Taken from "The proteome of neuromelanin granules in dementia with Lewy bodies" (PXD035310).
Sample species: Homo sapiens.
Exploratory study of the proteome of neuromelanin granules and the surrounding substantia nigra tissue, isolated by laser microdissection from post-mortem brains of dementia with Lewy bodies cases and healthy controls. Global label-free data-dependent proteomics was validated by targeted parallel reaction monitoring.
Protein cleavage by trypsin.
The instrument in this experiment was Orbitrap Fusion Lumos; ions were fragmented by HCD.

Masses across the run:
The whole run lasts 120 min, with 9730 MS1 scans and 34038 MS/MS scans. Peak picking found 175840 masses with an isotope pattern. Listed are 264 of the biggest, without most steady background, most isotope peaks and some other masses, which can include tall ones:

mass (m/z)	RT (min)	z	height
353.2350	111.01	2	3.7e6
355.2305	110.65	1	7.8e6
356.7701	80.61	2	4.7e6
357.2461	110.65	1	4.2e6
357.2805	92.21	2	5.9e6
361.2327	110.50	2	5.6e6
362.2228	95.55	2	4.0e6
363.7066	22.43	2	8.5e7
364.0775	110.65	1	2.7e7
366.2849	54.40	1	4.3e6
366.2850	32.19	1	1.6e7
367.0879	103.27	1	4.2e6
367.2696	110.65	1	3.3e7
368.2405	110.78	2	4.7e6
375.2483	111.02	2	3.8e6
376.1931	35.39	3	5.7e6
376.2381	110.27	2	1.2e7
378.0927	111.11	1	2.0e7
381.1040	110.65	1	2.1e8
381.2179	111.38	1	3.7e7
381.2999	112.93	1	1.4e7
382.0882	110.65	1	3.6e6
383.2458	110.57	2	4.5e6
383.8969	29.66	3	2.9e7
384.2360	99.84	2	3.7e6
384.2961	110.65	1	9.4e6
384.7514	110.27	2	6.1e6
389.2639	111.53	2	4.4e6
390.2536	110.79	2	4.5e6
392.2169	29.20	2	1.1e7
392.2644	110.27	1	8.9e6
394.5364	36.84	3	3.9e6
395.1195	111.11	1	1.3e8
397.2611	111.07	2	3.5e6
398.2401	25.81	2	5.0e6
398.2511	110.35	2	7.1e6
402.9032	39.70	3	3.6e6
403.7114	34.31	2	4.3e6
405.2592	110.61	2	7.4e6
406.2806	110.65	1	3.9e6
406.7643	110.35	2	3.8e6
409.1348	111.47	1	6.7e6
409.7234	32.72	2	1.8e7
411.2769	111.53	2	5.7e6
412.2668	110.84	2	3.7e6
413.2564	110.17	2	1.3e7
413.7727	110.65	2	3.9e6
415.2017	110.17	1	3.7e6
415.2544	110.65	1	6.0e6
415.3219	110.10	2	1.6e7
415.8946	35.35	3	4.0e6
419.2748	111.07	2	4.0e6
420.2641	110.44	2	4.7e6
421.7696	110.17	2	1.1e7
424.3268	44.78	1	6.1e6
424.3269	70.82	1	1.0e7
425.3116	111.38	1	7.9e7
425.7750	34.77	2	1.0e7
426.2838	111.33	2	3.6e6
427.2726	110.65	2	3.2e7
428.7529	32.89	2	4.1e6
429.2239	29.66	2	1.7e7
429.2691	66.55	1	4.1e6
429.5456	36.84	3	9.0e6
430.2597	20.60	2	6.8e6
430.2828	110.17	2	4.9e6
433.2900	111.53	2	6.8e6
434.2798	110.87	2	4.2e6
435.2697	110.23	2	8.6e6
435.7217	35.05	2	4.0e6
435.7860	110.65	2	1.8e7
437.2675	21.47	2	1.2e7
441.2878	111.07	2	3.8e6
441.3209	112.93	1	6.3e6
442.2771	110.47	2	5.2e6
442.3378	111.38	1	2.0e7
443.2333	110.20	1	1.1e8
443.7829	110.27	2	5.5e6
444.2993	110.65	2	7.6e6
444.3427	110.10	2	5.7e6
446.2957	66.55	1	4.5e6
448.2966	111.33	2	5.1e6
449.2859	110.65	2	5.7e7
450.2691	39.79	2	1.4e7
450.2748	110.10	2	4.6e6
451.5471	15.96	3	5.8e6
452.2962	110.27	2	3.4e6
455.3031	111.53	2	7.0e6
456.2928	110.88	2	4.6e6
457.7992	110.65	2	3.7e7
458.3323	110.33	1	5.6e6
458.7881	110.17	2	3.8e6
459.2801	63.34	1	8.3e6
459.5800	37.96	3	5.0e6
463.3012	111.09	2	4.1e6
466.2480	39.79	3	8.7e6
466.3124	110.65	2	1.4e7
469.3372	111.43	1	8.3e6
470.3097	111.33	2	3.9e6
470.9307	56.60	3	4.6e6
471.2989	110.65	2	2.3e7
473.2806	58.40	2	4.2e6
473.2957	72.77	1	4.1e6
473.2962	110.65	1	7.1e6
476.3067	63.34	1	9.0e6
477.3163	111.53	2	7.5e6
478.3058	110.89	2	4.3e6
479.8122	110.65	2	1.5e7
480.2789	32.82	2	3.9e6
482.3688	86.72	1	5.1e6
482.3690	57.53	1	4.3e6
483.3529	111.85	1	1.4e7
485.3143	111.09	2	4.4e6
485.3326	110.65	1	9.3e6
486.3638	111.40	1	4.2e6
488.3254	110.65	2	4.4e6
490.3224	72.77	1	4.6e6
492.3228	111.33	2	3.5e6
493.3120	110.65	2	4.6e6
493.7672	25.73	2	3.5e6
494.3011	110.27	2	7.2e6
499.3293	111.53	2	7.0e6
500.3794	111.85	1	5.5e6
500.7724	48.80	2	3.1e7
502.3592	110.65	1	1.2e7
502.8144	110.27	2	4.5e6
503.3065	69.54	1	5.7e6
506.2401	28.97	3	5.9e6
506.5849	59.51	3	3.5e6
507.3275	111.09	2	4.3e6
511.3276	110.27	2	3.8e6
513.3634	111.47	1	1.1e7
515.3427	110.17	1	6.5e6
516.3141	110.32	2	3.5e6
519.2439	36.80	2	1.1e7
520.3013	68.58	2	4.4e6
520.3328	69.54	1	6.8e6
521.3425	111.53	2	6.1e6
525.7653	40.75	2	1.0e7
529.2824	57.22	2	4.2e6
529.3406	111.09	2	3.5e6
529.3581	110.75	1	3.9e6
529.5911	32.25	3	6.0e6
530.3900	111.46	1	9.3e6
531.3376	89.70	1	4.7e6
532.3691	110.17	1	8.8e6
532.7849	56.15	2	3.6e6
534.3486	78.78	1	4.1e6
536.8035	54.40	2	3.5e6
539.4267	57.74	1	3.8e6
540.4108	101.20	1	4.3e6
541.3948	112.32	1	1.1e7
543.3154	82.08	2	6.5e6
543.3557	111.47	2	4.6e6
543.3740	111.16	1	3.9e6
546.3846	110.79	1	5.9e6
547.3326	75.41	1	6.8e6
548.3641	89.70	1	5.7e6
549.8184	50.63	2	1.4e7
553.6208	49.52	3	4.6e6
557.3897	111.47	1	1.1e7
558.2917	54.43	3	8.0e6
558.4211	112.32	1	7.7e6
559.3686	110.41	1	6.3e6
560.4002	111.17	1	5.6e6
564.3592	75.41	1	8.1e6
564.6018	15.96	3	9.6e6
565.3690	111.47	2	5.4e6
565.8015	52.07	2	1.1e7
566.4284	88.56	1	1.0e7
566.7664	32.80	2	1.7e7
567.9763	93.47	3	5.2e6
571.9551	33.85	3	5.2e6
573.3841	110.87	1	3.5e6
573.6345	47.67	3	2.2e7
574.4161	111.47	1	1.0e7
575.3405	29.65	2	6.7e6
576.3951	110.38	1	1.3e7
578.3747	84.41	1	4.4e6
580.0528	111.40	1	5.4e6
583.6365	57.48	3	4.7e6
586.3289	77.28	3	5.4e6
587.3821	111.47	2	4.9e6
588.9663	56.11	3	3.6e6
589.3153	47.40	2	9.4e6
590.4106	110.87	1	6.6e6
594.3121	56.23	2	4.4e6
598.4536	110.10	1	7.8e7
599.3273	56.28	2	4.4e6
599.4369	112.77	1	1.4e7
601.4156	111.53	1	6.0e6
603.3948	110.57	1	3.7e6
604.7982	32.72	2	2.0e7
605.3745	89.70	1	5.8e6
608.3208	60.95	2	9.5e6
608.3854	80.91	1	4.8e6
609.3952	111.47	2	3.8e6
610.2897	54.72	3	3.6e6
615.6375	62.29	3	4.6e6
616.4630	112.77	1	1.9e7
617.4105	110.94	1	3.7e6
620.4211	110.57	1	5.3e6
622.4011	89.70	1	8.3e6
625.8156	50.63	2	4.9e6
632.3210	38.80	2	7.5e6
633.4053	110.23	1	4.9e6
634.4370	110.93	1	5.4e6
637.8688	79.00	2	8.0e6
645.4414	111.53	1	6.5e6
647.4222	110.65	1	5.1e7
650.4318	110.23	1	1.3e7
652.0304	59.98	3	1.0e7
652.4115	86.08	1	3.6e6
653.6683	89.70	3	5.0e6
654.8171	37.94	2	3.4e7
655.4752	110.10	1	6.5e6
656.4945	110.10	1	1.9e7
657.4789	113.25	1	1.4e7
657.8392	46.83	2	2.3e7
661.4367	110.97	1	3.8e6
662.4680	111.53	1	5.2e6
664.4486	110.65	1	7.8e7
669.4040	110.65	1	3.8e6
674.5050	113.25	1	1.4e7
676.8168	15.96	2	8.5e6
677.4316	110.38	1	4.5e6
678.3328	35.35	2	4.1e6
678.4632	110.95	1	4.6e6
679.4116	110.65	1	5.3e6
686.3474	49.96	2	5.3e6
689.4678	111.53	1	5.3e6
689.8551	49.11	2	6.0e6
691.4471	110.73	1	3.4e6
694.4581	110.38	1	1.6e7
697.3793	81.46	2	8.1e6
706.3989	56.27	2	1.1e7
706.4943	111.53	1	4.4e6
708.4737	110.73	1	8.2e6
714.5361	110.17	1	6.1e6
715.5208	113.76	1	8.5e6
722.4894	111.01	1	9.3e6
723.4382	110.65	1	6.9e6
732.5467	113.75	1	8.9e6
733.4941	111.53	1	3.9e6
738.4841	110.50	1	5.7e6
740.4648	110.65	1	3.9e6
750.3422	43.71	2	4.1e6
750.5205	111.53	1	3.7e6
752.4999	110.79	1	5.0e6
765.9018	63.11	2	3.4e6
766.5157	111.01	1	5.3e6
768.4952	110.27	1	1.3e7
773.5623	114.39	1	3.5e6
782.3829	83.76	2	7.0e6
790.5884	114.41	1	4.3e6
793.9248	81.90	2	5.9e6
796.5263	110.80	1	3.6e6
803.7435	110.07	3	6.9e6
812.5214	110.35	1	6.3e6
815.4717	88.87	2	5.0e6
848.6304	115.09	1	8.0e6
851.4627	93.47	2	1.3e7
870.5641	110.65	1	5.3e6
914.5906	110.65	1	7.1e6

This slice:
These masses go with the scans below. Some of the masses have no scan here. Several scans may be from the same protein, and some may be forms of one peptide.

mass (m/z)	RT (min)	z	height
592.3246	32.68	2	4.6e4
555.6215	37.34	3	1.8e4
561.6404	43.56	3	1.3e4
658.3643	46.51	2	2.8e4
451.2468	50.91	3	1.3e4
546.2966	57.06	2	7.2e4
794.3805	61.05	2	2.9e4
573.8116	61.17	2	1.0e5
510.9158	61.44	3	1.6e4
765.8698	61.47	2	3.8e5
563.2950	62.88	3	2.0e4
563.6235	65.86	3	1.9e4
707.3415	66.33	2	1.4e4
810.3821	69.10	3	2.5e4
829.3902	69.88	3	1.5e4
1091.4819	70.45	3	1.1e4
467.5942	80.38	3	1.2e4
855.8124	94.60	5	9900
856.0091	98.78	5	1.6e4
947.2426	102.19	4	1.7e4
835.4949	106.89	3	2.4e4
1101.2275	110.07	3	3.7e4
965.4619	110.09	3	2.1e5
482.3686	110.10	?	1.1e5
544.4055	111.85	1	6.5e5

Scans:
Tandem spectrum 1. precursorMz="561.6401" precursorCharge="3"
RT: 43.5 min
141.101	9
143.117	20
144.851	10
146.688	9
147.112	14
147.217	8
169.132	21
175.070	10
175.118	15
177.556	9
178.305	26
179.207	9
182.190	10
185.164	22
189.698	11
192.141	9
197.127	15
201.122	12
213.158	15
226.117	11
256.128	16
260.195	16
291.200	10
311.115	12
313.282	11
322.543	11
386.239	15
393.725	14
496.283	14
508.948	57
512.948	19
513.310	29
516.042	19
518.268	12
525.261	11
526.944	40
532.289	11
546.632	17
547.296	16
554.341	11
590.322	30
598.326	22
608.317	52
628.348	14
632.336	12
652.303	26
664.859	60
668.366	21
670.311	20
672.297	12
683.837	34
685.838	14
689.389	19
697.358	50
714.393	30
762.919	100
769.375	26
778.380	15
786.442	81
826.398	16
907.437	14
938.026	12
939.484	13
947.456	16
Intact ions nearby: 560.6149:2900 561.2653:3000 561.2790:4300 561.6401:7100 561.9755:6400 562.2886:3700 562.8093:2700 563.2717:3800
Top candidate: [Carbamidomethyl]-TPVIDADKPVSSQLR
Confidence in the match: 0.70
Could also be: none found
From: Cytoplasmic dynein 1 heavy chain 1 (DYNC1H1, Q14204), if the peptide is right
Assignments:
y1+: 175.12
y5+: 590.32
y6+: 689.39
y7+: 786.44
y7++: 393.73
y11++: 608.32
y12++: 664.86
y13++: 714.39
y14++: 762.92
y14+++: 508.95
b2+: 256.13
b7+: 769.38
b10++: 547.30

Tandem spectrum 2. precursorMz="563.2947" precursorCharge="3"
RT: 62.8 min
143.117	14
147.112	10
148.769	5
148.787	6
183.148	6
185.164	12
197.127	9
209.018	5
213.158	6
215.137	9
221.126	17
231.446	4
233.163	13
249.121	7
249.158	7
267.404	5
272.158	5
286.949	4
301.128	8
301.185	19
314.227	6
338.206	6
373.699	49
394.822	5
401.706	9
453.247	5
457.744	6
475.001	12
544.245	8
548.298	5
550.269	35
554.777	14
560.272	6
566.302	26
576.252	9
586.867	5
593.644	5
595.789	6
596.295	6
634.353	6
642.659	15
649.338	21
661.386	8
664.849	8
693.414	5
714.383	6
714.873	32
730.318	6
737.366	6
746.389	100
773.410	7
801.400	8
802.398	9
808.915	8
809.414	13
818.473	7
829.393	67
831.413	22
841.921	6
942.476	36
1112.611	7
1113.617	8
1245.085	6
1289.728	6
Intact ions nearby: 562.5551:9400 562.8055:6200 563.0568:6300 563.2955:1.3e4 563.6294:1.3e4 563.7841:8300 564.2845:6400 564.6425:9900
Top candidate: AGFYHPGVLPVNNFR
Confidence in the match: 0.99
Could also be: none found
From: Metabotropic glycine receptor (GPR158, Q5T848)
Assignments:
y4+: 550.27
y5+: 649.34
y6+: 746.39
y6++: 373.70
y10+: 1112.61
y14++: 808.92
b5+: 576.25
b7+: 730.32
b8+: 829.39
b9+: 942.48
y10-NH3++: 548.30
a8+: 801.40
int(VL-CO): 185.16
int(PV): 197.13
int(VL): 213.16
int(YH): 301.13
y14++ isotope: 809.41
y10+ isotope: 1113.62

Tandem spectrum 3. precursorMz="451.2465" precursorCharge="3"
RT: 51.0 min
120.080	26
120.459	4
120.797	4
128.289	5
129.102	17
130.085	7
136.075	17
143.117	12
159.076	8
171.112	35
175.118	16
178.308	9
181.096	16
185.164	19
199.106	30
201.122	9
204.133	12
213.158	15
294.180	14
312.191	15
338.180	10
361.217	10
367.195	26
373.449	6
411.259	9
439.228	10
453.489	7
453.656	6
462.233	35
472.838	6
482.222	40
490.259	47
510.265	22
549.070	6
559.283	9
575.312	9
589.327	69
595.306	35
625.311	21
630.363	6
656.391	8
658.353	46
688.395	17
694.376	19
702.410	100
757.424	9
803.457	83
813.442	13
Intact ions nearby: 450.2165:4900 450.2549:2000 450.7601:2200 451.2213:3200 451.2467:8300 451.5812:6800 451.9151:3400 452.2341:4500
Top candidate: KEFGPVVIDYGK
Confidence in the match: 0.99
Could also be: none found
From: Cytoplasmic dynein 1 heavy chain 1 (DYNC1H1, Q14204)
Assignments:
y2+: 204.13
y3+: 367.20
y4+: 482.22
y5+: 595.31
y6+: 694.38
b4+: 462.23
b5+: 559.28
b6+: 658.35
b7+: 757.42
y1-H2O+: 129.10
y1-NH3+: 130.09
a6+: 630.36
immonium F: 120.08
immonium Y: 136.08

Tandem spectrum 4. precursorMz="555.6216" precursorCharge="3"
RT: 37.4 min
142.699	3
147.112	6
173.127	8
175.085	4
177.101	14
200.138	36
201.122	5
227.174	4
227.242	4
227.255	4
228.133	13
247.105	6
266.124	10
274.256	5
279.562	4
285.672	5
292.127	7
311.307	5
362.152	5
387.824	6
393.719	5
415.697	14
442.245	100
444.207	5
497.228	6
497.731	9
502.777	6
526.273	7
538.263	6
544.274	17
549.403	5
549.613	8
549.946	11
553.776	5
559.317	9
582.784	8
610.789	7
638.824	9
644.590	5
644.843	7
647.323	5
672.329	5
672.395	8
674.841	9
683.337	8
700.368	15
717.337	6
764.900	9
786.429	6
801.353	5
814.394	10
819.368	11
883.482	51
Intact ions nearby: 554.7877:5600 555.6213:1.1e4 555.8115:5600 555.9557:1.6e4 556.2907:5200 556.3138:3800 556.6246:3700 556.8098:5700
Top candidate: not identified

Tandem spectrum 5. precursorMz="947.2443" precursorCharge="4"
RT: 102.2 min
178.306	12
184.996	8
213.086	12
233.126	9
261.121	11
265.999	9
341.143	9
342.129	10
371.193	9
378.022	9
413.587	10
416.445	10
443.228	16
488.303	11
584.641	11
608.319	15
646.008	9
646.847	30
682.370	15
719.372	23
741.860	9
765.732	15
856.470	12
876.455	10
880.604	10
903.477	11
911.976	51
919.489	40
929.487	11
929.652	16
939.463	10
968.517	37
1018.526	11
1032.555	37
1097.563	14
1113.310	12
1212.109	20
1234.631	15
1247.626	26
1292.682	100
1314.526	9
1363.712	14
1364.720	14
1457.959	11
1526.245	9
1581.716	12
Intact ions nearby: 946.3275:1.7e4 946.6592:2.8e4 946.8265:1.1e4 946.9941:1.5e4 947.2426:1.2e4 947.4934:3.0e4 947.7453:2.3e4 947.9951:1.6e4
Top candidate: VSGIKEEIKEPENINAALQETEAPYISIAC[Carbamidomethyl]DLIK
Confidence in the match: 0.90
Could also be: none found
From: Reticulon-4 (RTN4, Q9NQC3)
Assignments:
y4+: 488.30
y6+: 719.37
y8+: 919.49
y9+: 1032.56
y11+: 1292.68
y11++: 646.85
y12+: 1363.71
y12++: 682.37
b8+: 856.47
b16++: 876.46
b16+++: 584.64
b17++: 911.98
b17+++: 608.32
b18++: 968.52
b18+++: 646.01
b22++: 1212.11
b23++: 1247.63
int(PY-CO): 233.13
int(PY): 261.12
int(PEN): 341.14
y12+ isotope: 1364.72

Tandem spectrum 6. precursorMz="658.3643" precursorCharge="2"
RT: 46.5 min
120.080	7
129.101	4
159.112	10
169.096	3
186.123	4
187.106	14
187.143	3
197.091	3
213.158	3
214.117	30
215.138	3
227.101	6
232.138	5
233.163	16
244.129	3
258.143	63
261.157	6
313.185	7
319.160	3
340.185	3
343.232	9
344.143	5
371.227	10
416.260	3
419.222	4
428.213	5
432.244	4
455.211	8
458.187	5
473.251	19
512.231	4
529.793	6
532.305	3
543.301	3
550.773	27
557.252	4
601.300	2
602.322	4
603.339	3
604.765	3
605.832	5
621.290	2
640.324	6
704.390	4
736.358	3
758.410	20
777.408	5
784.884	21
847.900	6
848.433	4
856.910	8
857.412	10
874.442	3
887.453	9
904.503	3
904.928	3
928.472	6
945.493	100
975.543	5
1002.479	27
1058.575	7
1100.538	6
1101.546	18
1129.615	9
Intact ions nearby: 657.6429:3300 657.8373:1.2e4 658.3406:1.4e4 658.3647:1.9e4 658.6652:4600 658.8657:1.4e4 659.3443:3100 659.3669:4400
Top candidate: SVALPASSALSANK
Confidence in the match: 0.99
Could also be: none found
From: Metabotropic glycine receptor (GPR158, Q5T848)
Assignments:
y2+: 261.16
y4+: 419.22
y5+: 532.31
y6+: 603.34
y8+: 777.41
y10+: 945.49
y10++: 473.25
y11+: 1058.58
y11++: 529.79
y12+: 1129.62
b2+: 187.11
b3+: 258.14
b4+: 371.23
y1-H2O+: 129.10
y2-NH3+: 244.13
y10-NH3+: 928.47
b2-H2O+: 169.10
a2+: 159.11
a4+: 343.23
Another precursor seems to contribute: VNVDEVGGEALGR (2+), giving b2+ 214.12, y2+ 232.14, b3+ 313.19, y4+ 416.26, b4+ 428.21, b5+ 557.25, y6+ 602.32, y8+ 758.41, y9+ 887.45, y10+ 1002.48, y11+ 1101.55

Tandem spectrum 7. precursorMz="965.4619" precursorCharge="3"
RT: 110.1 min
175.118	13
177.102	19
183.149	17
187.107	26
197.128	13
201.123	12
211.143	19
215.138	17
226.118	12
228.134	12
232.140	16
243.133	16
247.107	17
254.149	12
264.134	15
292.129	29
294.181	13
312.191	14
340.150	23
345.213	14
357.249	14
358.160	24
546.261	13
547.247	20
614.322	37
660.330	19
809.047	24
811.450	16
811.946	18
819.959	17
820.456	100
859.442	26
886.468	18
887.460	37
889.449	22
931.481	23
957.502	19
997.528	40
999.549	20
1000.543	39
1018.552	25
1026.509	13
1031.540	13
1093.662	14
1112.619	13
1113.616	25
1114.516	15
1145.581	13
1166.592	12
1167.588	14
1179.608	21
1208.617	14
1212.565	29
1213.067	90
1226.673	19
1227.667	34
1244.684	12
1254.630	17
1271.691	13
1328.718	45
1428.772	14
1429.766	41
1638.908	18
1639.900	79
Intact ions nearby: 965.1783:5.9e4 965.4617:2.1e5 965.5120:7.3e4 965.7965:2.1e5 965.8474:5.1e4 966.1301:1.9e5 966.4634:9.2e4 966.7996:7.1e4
Top candidate: ELDLPVDLDDISEADLDHPDLFQNR
Confidence in the match: 0.90
Could also be: none found
From: Secretogranin-2 (SCG2, P13521)
Assignments:
y1+: 175.12
y7+: 889.45
y8+: 1026.51
y10+: 1254.63
y19++: 1114.52
y21++: 1212.57
b2+: 243.13
b3+: 358.16
b3-H2O+: 340.15
a2+: 215.14

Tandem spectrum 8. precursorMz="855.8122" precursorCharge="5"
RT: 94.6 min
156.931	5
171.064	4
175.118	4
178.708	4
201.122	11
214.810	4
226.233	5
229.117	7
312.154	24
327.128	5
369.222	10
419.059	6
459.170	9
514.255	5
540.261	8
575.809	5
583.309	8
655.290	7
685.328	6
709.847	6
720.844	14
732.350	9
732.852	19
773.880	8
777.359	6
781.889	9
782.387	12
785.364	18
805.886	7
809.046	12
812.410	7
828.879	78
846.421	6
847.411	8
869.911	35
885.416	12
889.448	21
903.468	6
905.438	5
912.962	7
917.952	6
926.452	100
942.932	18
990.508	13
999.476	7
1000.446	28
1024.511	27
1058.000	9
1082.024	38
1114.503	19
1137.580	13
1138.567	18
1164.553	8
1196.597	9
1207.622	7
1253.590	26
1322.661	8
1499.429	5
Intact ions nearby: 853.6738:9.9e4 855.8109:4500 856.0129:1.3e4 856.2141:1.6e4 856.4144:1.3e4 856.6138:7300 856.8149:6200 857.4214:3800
Relative to scan 7, the neutral mass is about 1380.66 Da heavier. Recurring here: that scan's y1+, y7+ and y19++.
Top candidate: TGEKPNGSVEPERELDLPVDLDDISEADLDHPDLFQNR
Confidence in the match: 0.90
Could also be: none found
From: Secretogranin-2 (SCG2, P13521)
Assignments:
y1+: 175.12
y7+: 889.45
y11++: 685.33
y12++: 720.84
y13++: 785.36
y14++: 828.88
y15++: 885.42
y16++: 942.93
y17++: 1000.45
y19++: 1114.50
b10+: 999.48
b16++: 869.91
b17++: 926.45
b19++: 1024.51
b20++: 1082.02
b21++: 1138.57
b23++: 1253.59
int(IS): 201.12
int(VE): 229.12
int(PVD): 312.15
int(DLDD): 459.17
int(RELD): 514.26
int(PVDLD): 540.26
int(PVDLDD): 655.29

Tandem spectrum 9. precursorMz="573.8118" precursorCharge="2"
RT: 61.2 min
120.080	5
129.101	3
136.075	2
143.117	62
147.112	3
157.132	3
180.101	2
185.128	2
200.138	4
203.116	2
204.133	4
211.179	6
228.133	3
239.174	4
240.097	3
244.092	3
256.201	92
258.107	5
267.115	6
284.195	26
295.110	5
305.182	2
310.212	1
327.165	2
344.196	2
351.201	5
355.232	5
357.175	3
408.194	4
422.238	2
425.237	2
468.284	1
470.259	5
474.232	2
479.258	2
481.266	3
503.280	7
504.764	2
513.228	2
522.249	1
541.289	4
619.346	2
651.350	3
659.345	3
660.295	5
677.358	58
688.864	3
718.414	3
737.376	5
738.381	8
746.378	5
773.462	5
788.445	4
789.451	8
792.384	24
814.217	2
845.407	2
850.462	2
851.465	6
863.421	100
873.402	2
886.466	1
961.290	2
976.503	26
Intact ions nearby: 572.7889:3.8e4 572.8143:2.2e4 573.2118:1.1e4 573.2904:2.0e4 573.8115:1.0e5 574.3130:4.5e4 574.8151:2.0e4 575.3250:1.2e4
Top candidate: [Carbamidomethyl]-LLADPTGAFGK
Confidence in the match: 0.85
Could also be: none found
From: Peroxiredoxin-5, mitochondrial (PRDX5, P30044)
Assignments:
y1+: 147.11
y2+: 204.13
y3+: 351.20
y4+: 422.24
y5+: 479.26
y7+: 677.36
y8+: 792.38
y9+: 863.42
y10+: 976.50
b2+: 284.20
b3+: 355.23
b4+: 470.26
y1-H2O+: 129.10
y7-H2O+: 659.35
y9-H2O+: 845.41
a1+: 143.12
a2+: 256.20
int(LA-CO): 157.13
int(LA): 185.13
int(PTGA): 327.17
int(PTGAF): 474.23
immonium F: 120.08

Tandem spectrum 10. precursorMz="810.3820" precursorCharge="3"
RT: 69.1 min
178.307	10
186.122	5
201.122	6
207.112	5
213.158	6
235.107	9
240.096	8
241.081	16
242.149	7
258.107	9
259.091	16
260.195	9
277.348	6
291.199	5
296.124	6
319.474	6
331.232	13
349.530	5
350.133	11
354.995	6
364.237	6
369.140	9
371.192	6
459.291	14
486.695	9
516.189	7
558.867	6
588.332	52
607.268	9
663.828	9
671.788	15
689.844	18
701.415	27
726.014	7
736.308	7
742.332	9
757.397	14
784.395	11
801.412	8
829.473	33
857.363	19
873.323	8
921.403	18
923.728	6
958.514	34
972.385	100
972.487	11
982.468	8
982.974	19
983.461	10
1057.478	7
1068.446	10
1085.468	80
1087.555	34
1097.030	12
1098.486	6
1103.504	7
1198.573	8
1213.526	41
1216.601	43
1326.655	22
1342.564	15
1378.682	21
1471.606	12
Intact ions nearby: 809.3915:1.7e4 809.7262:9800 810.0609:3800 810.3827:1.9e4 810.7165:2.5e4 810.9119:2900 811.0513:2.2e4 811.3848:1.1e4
Top candidate: VPGQGSSEDDLQEEEQIEQAIK
Confidence in the match: 0.90
Could also be: PVGQGSSEDDLQEEEQIEQAIK (0.10)
From: Secretogranin-2 (SCG2, P13521)
Assignments for the leading candidate:
y2+: 260.20
y3+: 331.23
y4+: 459.29
y5+: 588.33
y6+: 701.42
y7+: 829.47
y8+: 958.51
y9+: 1087.56
y10+: 1216.60
b8+: 742.33
b9+: 857.36
b10+: 972.39
b11+: 1085.47
b12+: 1213.53
b13+: 1342.56
b14+: 1471.61
y11-H2O+: 1326.66
y11-H2O++: 663.83
b11-NH3+: 1068.45
a11+: 1057.48
int(QE-H2O): 240.10
int(EE-H2O): 241.08
int(LQ): 242.15
int(QE): 258.11
int(EE): 259.09
int(LQE): 371.19
int(QEEE): 516.19

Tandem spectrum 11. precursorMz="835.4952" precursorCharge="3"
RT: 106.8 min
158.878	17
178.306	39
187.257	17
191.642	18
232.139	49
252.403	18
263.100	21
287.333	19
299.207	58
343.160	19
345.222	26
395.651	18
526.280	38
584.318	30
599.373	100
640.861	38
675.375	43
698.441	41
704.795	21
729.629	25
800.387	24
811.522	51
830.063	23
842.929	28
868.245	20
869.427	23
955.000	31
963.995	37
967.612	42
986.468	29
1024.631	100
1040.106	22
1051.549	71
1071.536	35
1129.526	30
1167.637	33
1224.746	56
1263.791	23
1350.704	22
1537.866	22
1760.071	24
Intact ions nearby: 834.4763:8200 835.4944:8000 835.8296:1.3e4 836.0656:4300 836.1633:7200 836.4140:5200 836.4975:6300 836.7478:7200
Top candidate: IK[Carbamidomethyl]PSTLQVENISIGGVLVPLELK
Confidence in the match: 0.15
Could also be: [Carbamidomethyl]-IKPSTLQVENISIGGVLVPLELK (0.15)
From: CB1 cannabinoid receptor-interacting protein 1 (CNRIP1, Q96F85), if the peptide is right
Assignments for the leading candidate:
y5+: 599.37
y6+: 698.44
y7+: 811.52
y9+: 967.61
y10+: 1024.63
y12+: 1224.75
b2+: 299.21
b10+: 1167.64
b10++: 584.32
b11++: 640.86
b12-NH3+: 1350.70
b12-H2O++: 675.38
int(VEN): 343.16

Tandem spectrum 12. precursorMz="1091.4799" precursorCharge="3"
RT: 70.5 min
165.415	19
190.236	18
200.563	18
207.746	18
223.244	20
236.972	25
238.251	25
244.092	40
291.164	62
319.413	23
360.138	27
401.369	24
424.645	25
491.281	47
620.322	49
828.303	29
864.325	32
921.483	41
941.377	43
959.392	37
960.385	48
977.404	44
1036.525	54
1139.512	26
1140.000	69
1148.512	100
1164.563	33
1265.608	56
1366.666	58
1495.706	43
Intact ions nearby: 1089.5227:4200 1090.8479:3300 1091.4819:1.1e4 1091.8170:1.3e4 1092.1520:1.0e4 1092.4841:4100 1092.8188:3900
Top candidate: DQTEESSSLPTESQEEETTENSTLESLSGK
Confidence in the match: 0.90
Could also be: none found
From: Metabotropic glycine receptor (GPR158, Q5T848)
Assignments:
y3+: 291.16
y5+: 491.28
y6+: 620.32
y9+: 921.48
y11+: 1164.56
y12+: 1265.61
y13+: 1366.67
y14+: 1495.71
y21++: 1148.51
b2+: 244.09
b8+: 864.33
b9+: 977.40
y21-H2O++: 1139.51
y21-NH3++: 1140.00
b9-H2O+: 959.39
b9-NH3+: 960.39
int(TEE): 360.14

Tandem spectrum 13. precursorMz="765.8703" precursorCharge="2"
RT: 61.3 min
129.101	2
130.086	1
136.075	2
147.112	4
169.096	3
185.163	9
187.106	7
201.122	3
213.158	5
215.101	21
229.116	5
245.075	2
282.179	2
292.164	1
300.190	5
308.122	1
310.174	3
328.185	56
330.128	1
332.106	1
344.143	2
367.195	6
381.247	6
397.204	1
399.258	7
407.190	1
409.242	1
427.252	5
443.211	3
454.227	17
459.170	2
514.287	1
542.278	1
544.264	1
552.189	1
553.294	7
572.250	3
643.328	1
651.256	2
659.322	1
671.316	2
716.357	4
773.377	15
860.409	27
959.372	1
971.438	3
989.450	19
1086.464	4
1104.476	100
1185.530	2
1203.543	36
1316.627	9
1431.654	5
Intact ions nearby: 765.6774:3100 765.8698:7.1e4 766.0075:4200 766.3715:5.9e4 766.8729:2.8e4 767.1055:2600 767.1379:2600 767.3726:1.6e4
Top candidate: VDLVDESGYVSGYK
Confidence in the match: 0.99
Could also be: none found
From: Tubulin polymerization-promoting protein (TPPP, O94811)
Assignments:
y1+: 147.11
y2+: 310.17
y3+: 367.20
y4+: 454.23
y5+: 553.29
y6+: 716.36
y7+: 773.38
y8+: 860.41
y9+: 989.45
y10+: 1104.48
y11+: 1203.54
y12+: 1316.63
y13+: 1431.65
b2+: 215.10
b3+: 328.19
b4+: 427.25
b5+: 542.28
b6+: 671.32
y1-H2O+: 129.10
y1-NH3+: 130.09
y2-H2O+: 292.16
y9-H2O+: 971.44
y10-H2O+: 1086.46
y11-H2O+: 1185.53
b4-H2O+: 409.24
a2+: 187.11
a3+: 300.19
a4+: 399.26
a5+: 514.29
a6+: 643.33
int(LV-CO): 185.16
int(DL-CO): 201.12
int(LV): 213.16
int(DL): 229.12
int(DE): 245.08
int(SGY): 308.12
int(DES): 332.11
int(VDE): 344.14
int(SGYV): 407.19
int(DLVD): 443.21
immonium Y: 136.08

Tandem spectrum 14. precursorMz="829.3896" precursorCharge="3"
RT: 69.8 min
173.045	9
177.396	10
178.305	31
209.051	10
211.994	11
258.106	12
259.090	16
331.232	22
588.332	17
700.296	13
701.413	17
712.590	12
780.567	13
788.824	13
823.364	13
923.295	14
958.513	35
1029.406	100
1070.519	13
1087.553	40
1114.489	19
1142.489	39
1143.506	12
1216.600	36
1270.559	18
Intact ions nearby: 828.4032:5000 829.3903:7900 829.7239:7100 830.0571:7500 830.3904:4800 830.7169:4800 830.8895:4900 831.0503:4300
Top candidate: [Carbamidomethyl]-VPGQGSSEDDLQEEEQIEQAIK
Confidence in the match: 0.30
Could also be: none found
From: Secretogranin-2 (SCG2, P13521), if the peptide is right
Assignments:
y3+: 331.23
y5+: 588.33
y6+: 701.41
y8+: 958.51
y9+: 1087.55
y10+: 1216.60
b10+: 1029.41
b11+: 1142.49
a11+: 1114.49
int(QE): 258.11
int(EE): 259.09

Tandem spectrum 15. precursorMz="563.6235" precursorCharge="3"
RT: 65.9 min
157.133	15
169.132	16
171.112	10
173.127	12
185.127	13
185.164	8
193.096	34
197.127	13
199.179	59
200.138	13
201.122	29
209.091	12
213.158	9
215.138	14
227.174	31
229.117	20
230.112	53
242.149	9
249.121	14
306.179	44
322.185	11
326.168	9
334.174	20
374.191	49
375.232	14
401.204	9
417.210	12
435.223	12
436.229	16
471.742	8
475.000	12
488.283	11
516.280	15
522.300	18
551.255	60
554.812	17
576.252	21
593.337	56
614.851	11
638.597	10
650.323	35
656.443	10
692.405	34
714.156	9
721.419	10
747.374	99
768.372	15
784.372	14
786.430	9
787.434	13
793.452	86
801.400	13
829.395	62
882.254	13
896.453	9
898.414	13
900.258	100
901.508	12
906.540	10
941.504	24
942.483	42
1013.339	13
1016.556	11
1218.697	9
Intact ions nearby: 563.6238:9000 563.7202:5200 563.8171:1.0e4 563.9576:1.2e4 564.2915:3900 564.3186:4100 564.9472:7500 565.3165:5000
Against scan 2, the neutral mass is about 0.99 Da heavier. Shared peaks include scan 2's b5+, b8+ and b9+. Shifted by that mass, divided by the ion's charge: that scan's y4+ to 551.26, y5+ to 650.32, y6+ to 747.37, y6++ to 374.19.
Top candidate: AGFYHPGVLPVN[Deamidated]NFR
Confidence in the match: 0.95
Could also be: none found
From: Metabotropic glycine receptor (GPR158, Q5T848)
Assignments:
y2+: 322.19
y3+: 436.23
y4+: 551.26
y5+: 650.32
y6+: 747.37
y6++: 374.19
y9+: 1016.56
b5+: 576.25
b8+: 829.40
b9+: 942.48
b9++: 471.74
a8+: 801.40

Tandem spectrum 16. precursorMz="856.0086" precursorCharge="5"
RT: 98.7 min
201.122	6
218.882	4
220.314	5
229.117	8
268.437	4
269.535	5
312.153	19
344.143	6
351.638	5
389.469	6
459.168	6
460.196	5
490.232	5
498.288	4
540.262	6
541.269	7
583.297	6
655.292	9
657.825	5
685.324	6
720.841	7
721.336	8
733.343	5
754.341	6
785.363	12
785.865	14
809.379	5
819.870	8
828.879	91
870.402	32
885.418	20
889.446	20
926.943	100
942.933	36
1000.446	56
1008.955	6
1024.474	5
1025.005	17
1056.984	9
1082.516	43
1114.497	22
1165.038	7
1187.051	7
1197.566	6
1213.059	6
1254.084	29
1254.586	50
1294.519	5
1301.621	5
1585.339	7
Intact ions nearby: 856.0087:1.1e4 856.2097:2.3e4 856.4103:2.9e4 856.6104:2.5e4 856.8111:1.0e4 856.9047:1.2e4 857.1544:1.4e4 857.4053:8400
Relative to scan 8, this peptide measures about 0.98 Da heavier. Shared peaks include that scan's y7+, y11++, y12++, y13++, y14++, y15++, y16++ and y19++. Moved by the same mass, divided by the ion's charge: scan 8's b10+ to 1000.45, b16++ to 870.40, b17++ to 926.94, b19++ to 1025.01, b20++ to 1082.52.
Top candidate: TGEKPN[Deamidated]GSVEPERELDLPVDLDDISEADLDHPDLFQNR
Confidence in the match: 0.75
Could also be: none found
From: Secretogranin-2 (SCG2, P13521), if the peptide is right
Assignments:
y7+: 889.45
y11++: 685.32
y12++: 720.84
y13++: 785.36
y14++: 828.88
y15++: 885.42
y16++: 942.93
y18++: 1056.98
y19++: 1114.50
b10+: 1000.45
b16++: 870.40
b17++: 926.94
b19++: 1025.01
b20++: 1082.52
b23++: 1254.08
y14-H2O++: 819.87
b24-H2O++: 1301.62
int(IS): 201.12
int(VE): 229.12
int(PVD): 312.15
int(DLD): 344.14
int(DLDD): 459.17
int(PVDLD): 540.26
int(PVDLDD): 655.29
y12++ isotope: 721.34
y13++ isotope: 785.87
b23++ isotope: 1254.59

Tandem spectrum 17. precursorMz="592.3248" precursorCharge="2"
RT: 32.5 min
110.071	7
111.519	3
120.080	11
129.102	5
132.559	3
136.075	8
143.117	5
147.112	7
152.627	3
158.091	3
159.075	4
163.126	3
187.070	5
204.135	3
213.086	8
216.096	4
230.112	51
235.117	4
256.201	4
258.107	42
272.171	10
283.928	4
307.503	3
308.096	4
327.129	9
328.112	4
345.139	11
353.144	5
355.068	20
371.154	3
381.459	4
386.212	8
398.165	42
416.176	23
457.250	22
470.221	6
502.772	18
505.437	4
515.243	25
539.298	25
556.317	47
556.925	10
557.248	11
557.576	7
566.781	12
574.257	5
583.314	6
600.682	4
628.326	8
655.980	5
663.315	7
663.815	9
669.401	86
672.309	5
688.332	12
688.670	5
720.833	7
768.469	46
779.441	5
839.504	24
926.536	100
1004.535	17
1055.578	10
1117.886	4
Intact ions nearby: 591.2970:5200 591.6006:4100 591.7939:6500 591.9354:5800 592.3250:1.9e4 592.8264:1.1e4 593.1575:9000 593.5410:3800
Top candidate: [Carbamidomethyl]-AESAVIVANPR
Confidence in the match: 0.85
Could also be: none found
From: Reticulon-4 (RTN4, Q9NQC3)
Assignments:
y2+: 272.17
y3+: 386.21
y4+: 457.25
y5+: 556.32
y6+: 669.40
y7+: 768.47
y8+: 839.50
y9+: 926.54
y10+: 1055.58
b2+: 258.11
b3+: 345.14
b4+: 416.18
b5+: 515.24
b6+: 628.33
y1-NH3+: 158.09
b3-H2O+: 327.13
b4-H2O+: 398.17
a2+: 230.11
precursor-H2O++: 583.31
int(SA): 159.08

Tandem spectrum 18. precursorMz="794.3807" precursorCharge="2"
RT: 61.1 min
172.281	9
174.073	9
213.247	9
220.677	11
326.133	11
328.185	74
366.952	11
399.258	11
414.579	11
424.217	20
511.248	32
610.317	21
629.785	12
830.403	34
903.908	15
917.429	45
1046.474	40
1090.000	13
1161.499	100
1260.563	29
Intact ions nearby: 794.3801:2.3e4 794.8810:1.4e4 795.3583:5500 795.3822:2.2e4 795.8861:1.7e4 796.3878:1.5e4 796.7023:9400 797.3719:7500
Top candidate: no confident match

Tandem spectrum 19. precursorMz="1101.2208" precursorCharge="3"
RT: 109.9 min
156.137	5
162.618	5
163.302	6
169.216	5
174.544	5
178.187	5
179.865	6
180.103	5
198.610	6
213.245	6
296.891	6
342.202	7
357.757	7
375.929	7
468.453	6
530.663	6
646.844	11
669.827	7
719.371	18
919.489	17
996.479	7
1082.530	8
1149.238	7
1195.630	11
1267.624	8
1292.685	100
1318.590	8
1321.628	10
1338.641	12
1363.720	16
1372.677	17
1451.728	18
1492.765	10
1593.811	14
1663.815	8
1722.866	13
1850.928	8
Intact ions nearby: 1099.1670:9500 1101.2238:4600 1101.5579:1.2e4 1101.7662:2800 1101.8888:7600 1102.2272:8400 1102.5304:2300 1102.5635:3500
Relative to scan 5, the neutral mass is about 484.31 Da lighter. Shared peaks include that scan's y6+, y8+, y11+, y11++ and y12+. Shifted by that mass, divided by the ion's charge: that scan's b17++ to 669.83 (b12++ here).
Top candidate: EEIKEPENINAALQETEAPYISIAC[Carbamidomethyl]DLIK
Confidence in the match: 0.90
Could also be: none found
From: Reticulon-4 (RTN4, Q9NQC3)
Assignments:
y6+: 719.37
y8+: 919.49
y10+: 1195.63
y11+: 1292.69
y11++: 646.84
y12+: 1363.72
y13+: 1492.77
y14+: 1593.81
y15+: 1722.87
y16+: 1850.93
b9+: 1082.53
b12+: 1338.64
b12++: 669.83
b13+: 1451.73
b12-NH3+: 1321.63
b18-H2O++: 996.48
int(DLI): 342.20

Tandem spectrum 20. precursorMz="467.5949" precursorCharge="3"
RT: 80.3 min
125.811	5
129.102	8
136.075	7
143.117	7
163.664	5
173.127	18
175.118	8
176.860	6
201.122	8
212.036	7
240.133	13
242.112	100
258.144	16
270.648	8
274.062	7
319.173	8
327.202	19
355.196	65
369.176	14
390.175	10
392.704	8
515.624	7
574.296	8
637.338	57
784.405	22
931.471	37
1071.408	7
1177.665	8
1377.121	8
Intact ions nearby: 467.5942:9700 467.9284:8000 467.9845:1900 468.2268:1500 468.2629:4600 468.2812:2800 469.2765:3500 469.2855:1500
Top candidate: LSGLVFFPHLDR
Confidence in the match: 0.99
Could also be: none found
From: Nuclease EXOG, mitochondrial (EXOG, Q9Y2C4)
Assignments:
y1+: 175.12
y4++: 270.65
y5+: 637.34
y5++: 319.17
y6+: 784.41
y6++: 392.70
y7+: 931.47
b2+: 201.12
b3+: 258.14
b3-H2O+: 240.13
a2+: 173.13

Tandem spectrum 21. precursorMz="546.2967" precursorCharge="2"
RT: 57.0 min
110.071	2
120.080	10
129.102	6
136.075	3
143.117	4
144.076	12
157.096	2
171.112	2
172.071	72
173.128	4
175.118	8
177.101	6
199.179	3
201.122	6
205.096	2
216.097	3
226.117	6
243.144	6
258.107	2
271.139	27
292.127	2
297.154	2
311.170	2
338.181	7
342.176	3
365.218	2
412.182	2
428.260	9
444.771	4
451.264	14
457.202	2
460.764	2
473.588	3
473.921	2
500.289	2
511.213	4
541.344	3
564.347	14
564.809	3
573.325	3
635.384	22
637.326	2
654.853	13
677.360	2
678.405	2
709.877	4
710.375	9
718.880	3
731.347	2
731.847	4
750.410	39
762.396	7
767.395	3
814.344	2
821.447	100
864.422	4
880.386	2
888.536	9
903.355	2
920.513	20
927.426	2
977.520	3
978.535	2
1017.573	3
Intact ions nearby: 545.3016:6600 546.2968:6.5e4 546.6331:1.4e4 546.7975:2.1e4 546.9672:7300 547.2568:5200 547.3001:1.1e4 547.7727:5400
Top candidate: [Carbamidomethyl]-GGVADALLYR
Confidence in the match: 0.70
Could also be: none found
From: Cytochrome c oxidase subunit 7A2, mitochondrial (COX7A2, P14406), if the peptide is right
Assignments:
y1+: 175.12
y2+: 338.18
y3+: 451.26
y4+: 564.35
y5+: 635.38
y6+: 750.41
y7+: 821.45
y8+: 920.51
y8++: 460.76
b2+: 172.07
b3+: 271.14
b4+: 342.18
b5+: 457.20
a2+: 144.08
a3+: 243.14
int(GV-CO): 129.10
int(VA-CO): 143.12
int(GV): 157.10
int(VA): 171.11
int(ADA): 258.11
immonium Y: 136.08

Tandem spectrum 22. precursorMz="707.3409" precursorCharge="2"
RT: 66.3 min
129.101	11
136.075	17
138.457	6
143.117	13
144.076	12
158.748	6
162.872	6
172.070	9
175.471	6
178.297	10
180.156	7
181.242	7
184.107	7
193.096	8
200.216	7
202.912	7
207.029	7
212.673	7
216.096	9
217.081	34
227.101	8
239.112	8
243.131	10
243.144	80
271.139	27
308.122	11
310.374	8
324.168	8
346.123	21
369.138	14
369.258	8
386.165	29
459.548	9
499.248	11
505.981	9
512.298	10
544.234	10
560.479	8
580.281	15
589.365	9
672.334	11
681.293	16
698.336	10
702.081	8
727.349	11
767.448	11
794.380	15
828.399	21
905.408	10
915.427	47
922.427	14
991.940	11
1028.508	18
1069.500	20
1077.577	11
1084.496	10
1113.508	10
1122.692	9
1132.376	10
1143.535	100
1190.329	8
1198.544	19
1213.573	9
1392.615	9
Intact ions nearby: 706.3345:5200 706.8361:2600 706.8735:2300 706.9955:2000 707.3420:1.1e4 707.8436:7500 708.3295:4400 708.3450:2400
Top candidate: [Carbamidomethyl]-NVDLSTFYQNR
Confidence in the match: 0.85
Could also be: none found
From: Mitochondrial import receptor subunit TOM70 (TOMM70, O94826)
Assignments:
y4+: 580.28
y5+: 727.35
y6+: 828.40
y7+: 915.43
y8+: 1028.51
y9+: 1143.54
b1+: 172.07
b2+: 271.14
b3+: 386.17
b4+: 499.25
b3-NH3+: 369.14
a1+: 144.08
a2+: 243.14
precursor-H2O++: 698.34
immonium Y: 136.08

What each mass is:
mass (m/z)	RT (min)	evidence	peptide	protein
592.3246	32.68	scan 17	[Carbamidomethyl]-AESAVIVANPR	RTN4
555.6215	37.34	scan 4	no label	-
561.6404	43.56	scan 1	[Carbamidomethyl]-TPVIDADKPVSSQLR (uncertain)	DYNC1H1, if the peptide is right
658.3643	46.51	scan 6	SVALPASSALSANK	GPR158
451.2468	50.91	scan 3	KEFGPVVIDYGK	DYNC1H1
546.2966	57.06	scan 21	[Carbamidomethyl]-GGVADALLYR (uncertain)	COX7A2, if the peptide is right
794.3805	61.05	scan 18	no label	-
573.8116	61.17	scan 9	[Carbamidomethyl]-LLADPTGAFGK	PRDX5
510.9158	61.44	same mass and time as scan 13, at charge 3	VDLVDESGYVSGYK	TPPP
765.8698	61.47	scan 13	VDLVDESGYVSGYK	TPPP
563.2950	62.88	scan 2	AGFYHPGVLPVNNFR	GPR158
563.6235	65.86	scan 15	AGFYHPGVLPVN[Deamidated]NFR	GPR158
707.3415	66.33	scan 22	[Carbamidomethyl]-NVDLSTFYQNR	TOMM70
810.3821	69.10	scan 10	VPGQGSSEDDLQEEEQIEQAIK	SCG2
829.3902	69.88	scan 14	[Carbamidomethyl]-VPGQGSSEDDLQEEEQIEQAIK (only a guess)	SCG2, if the peptide is right
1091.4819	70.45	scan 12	DQTEESSSLPTESQEEETTENSTLESLSGK	GPR158
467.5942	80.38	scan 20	LSGLVFFPHLDR	EXOG
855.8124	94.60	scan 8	TGEKPNGSVEPERELDLPVDLDDISEADLDHPDLFQNR	SCG2
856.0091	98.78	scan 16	TGEKPN[Deamidated]GSVEPERELDLPVDLDDISEADLDHPDLFQNR (uncertain)	SCG2, if the peptide is right
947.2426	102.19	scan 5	VSGIKEEIKEPENINAALQETEAPYISIAC[Carbamidomethyl]DLIK	RTN4
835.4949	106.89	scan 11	IK[Carbamidomethyl]PSTLQVENISIGGVLVPLELK (only a guess)	CNRIP1, if the peptide is right
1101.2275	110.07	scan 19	EEIKEPENINAALQETEAPYISIAC[Carbamidomethyl]DLIK	RTN4
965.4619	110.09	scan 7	ELDLPVDLDDISEADLDHPDLFQNR	SCG2
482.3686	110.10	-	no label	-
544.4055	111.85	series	likely an ethoxylated polymer, one of a series with steps of C2H4O	-

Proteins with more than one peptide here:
- Scans 2, 6, 12 and 15: 3 peptides of Metabotropic glycine receptor (GPR158, Q5T848). These scans cover residues 356-370, 826-855 and 1187-1200 of its 1215 residues.
- Scans 5, 17 and 19: 3 peptides of Reticulon-4 (RTN4, Q9NQC3). These scans cover residues 310-320 and 670-703 of its 1192 residues.
- Scans 7, 8 and 10: 3 peptides of Secretogranin-2 (SCG2, P13521). These scans cover residues 371-408 and 527-548 of its 617 residues. Scans 14 and 16 may belong here too.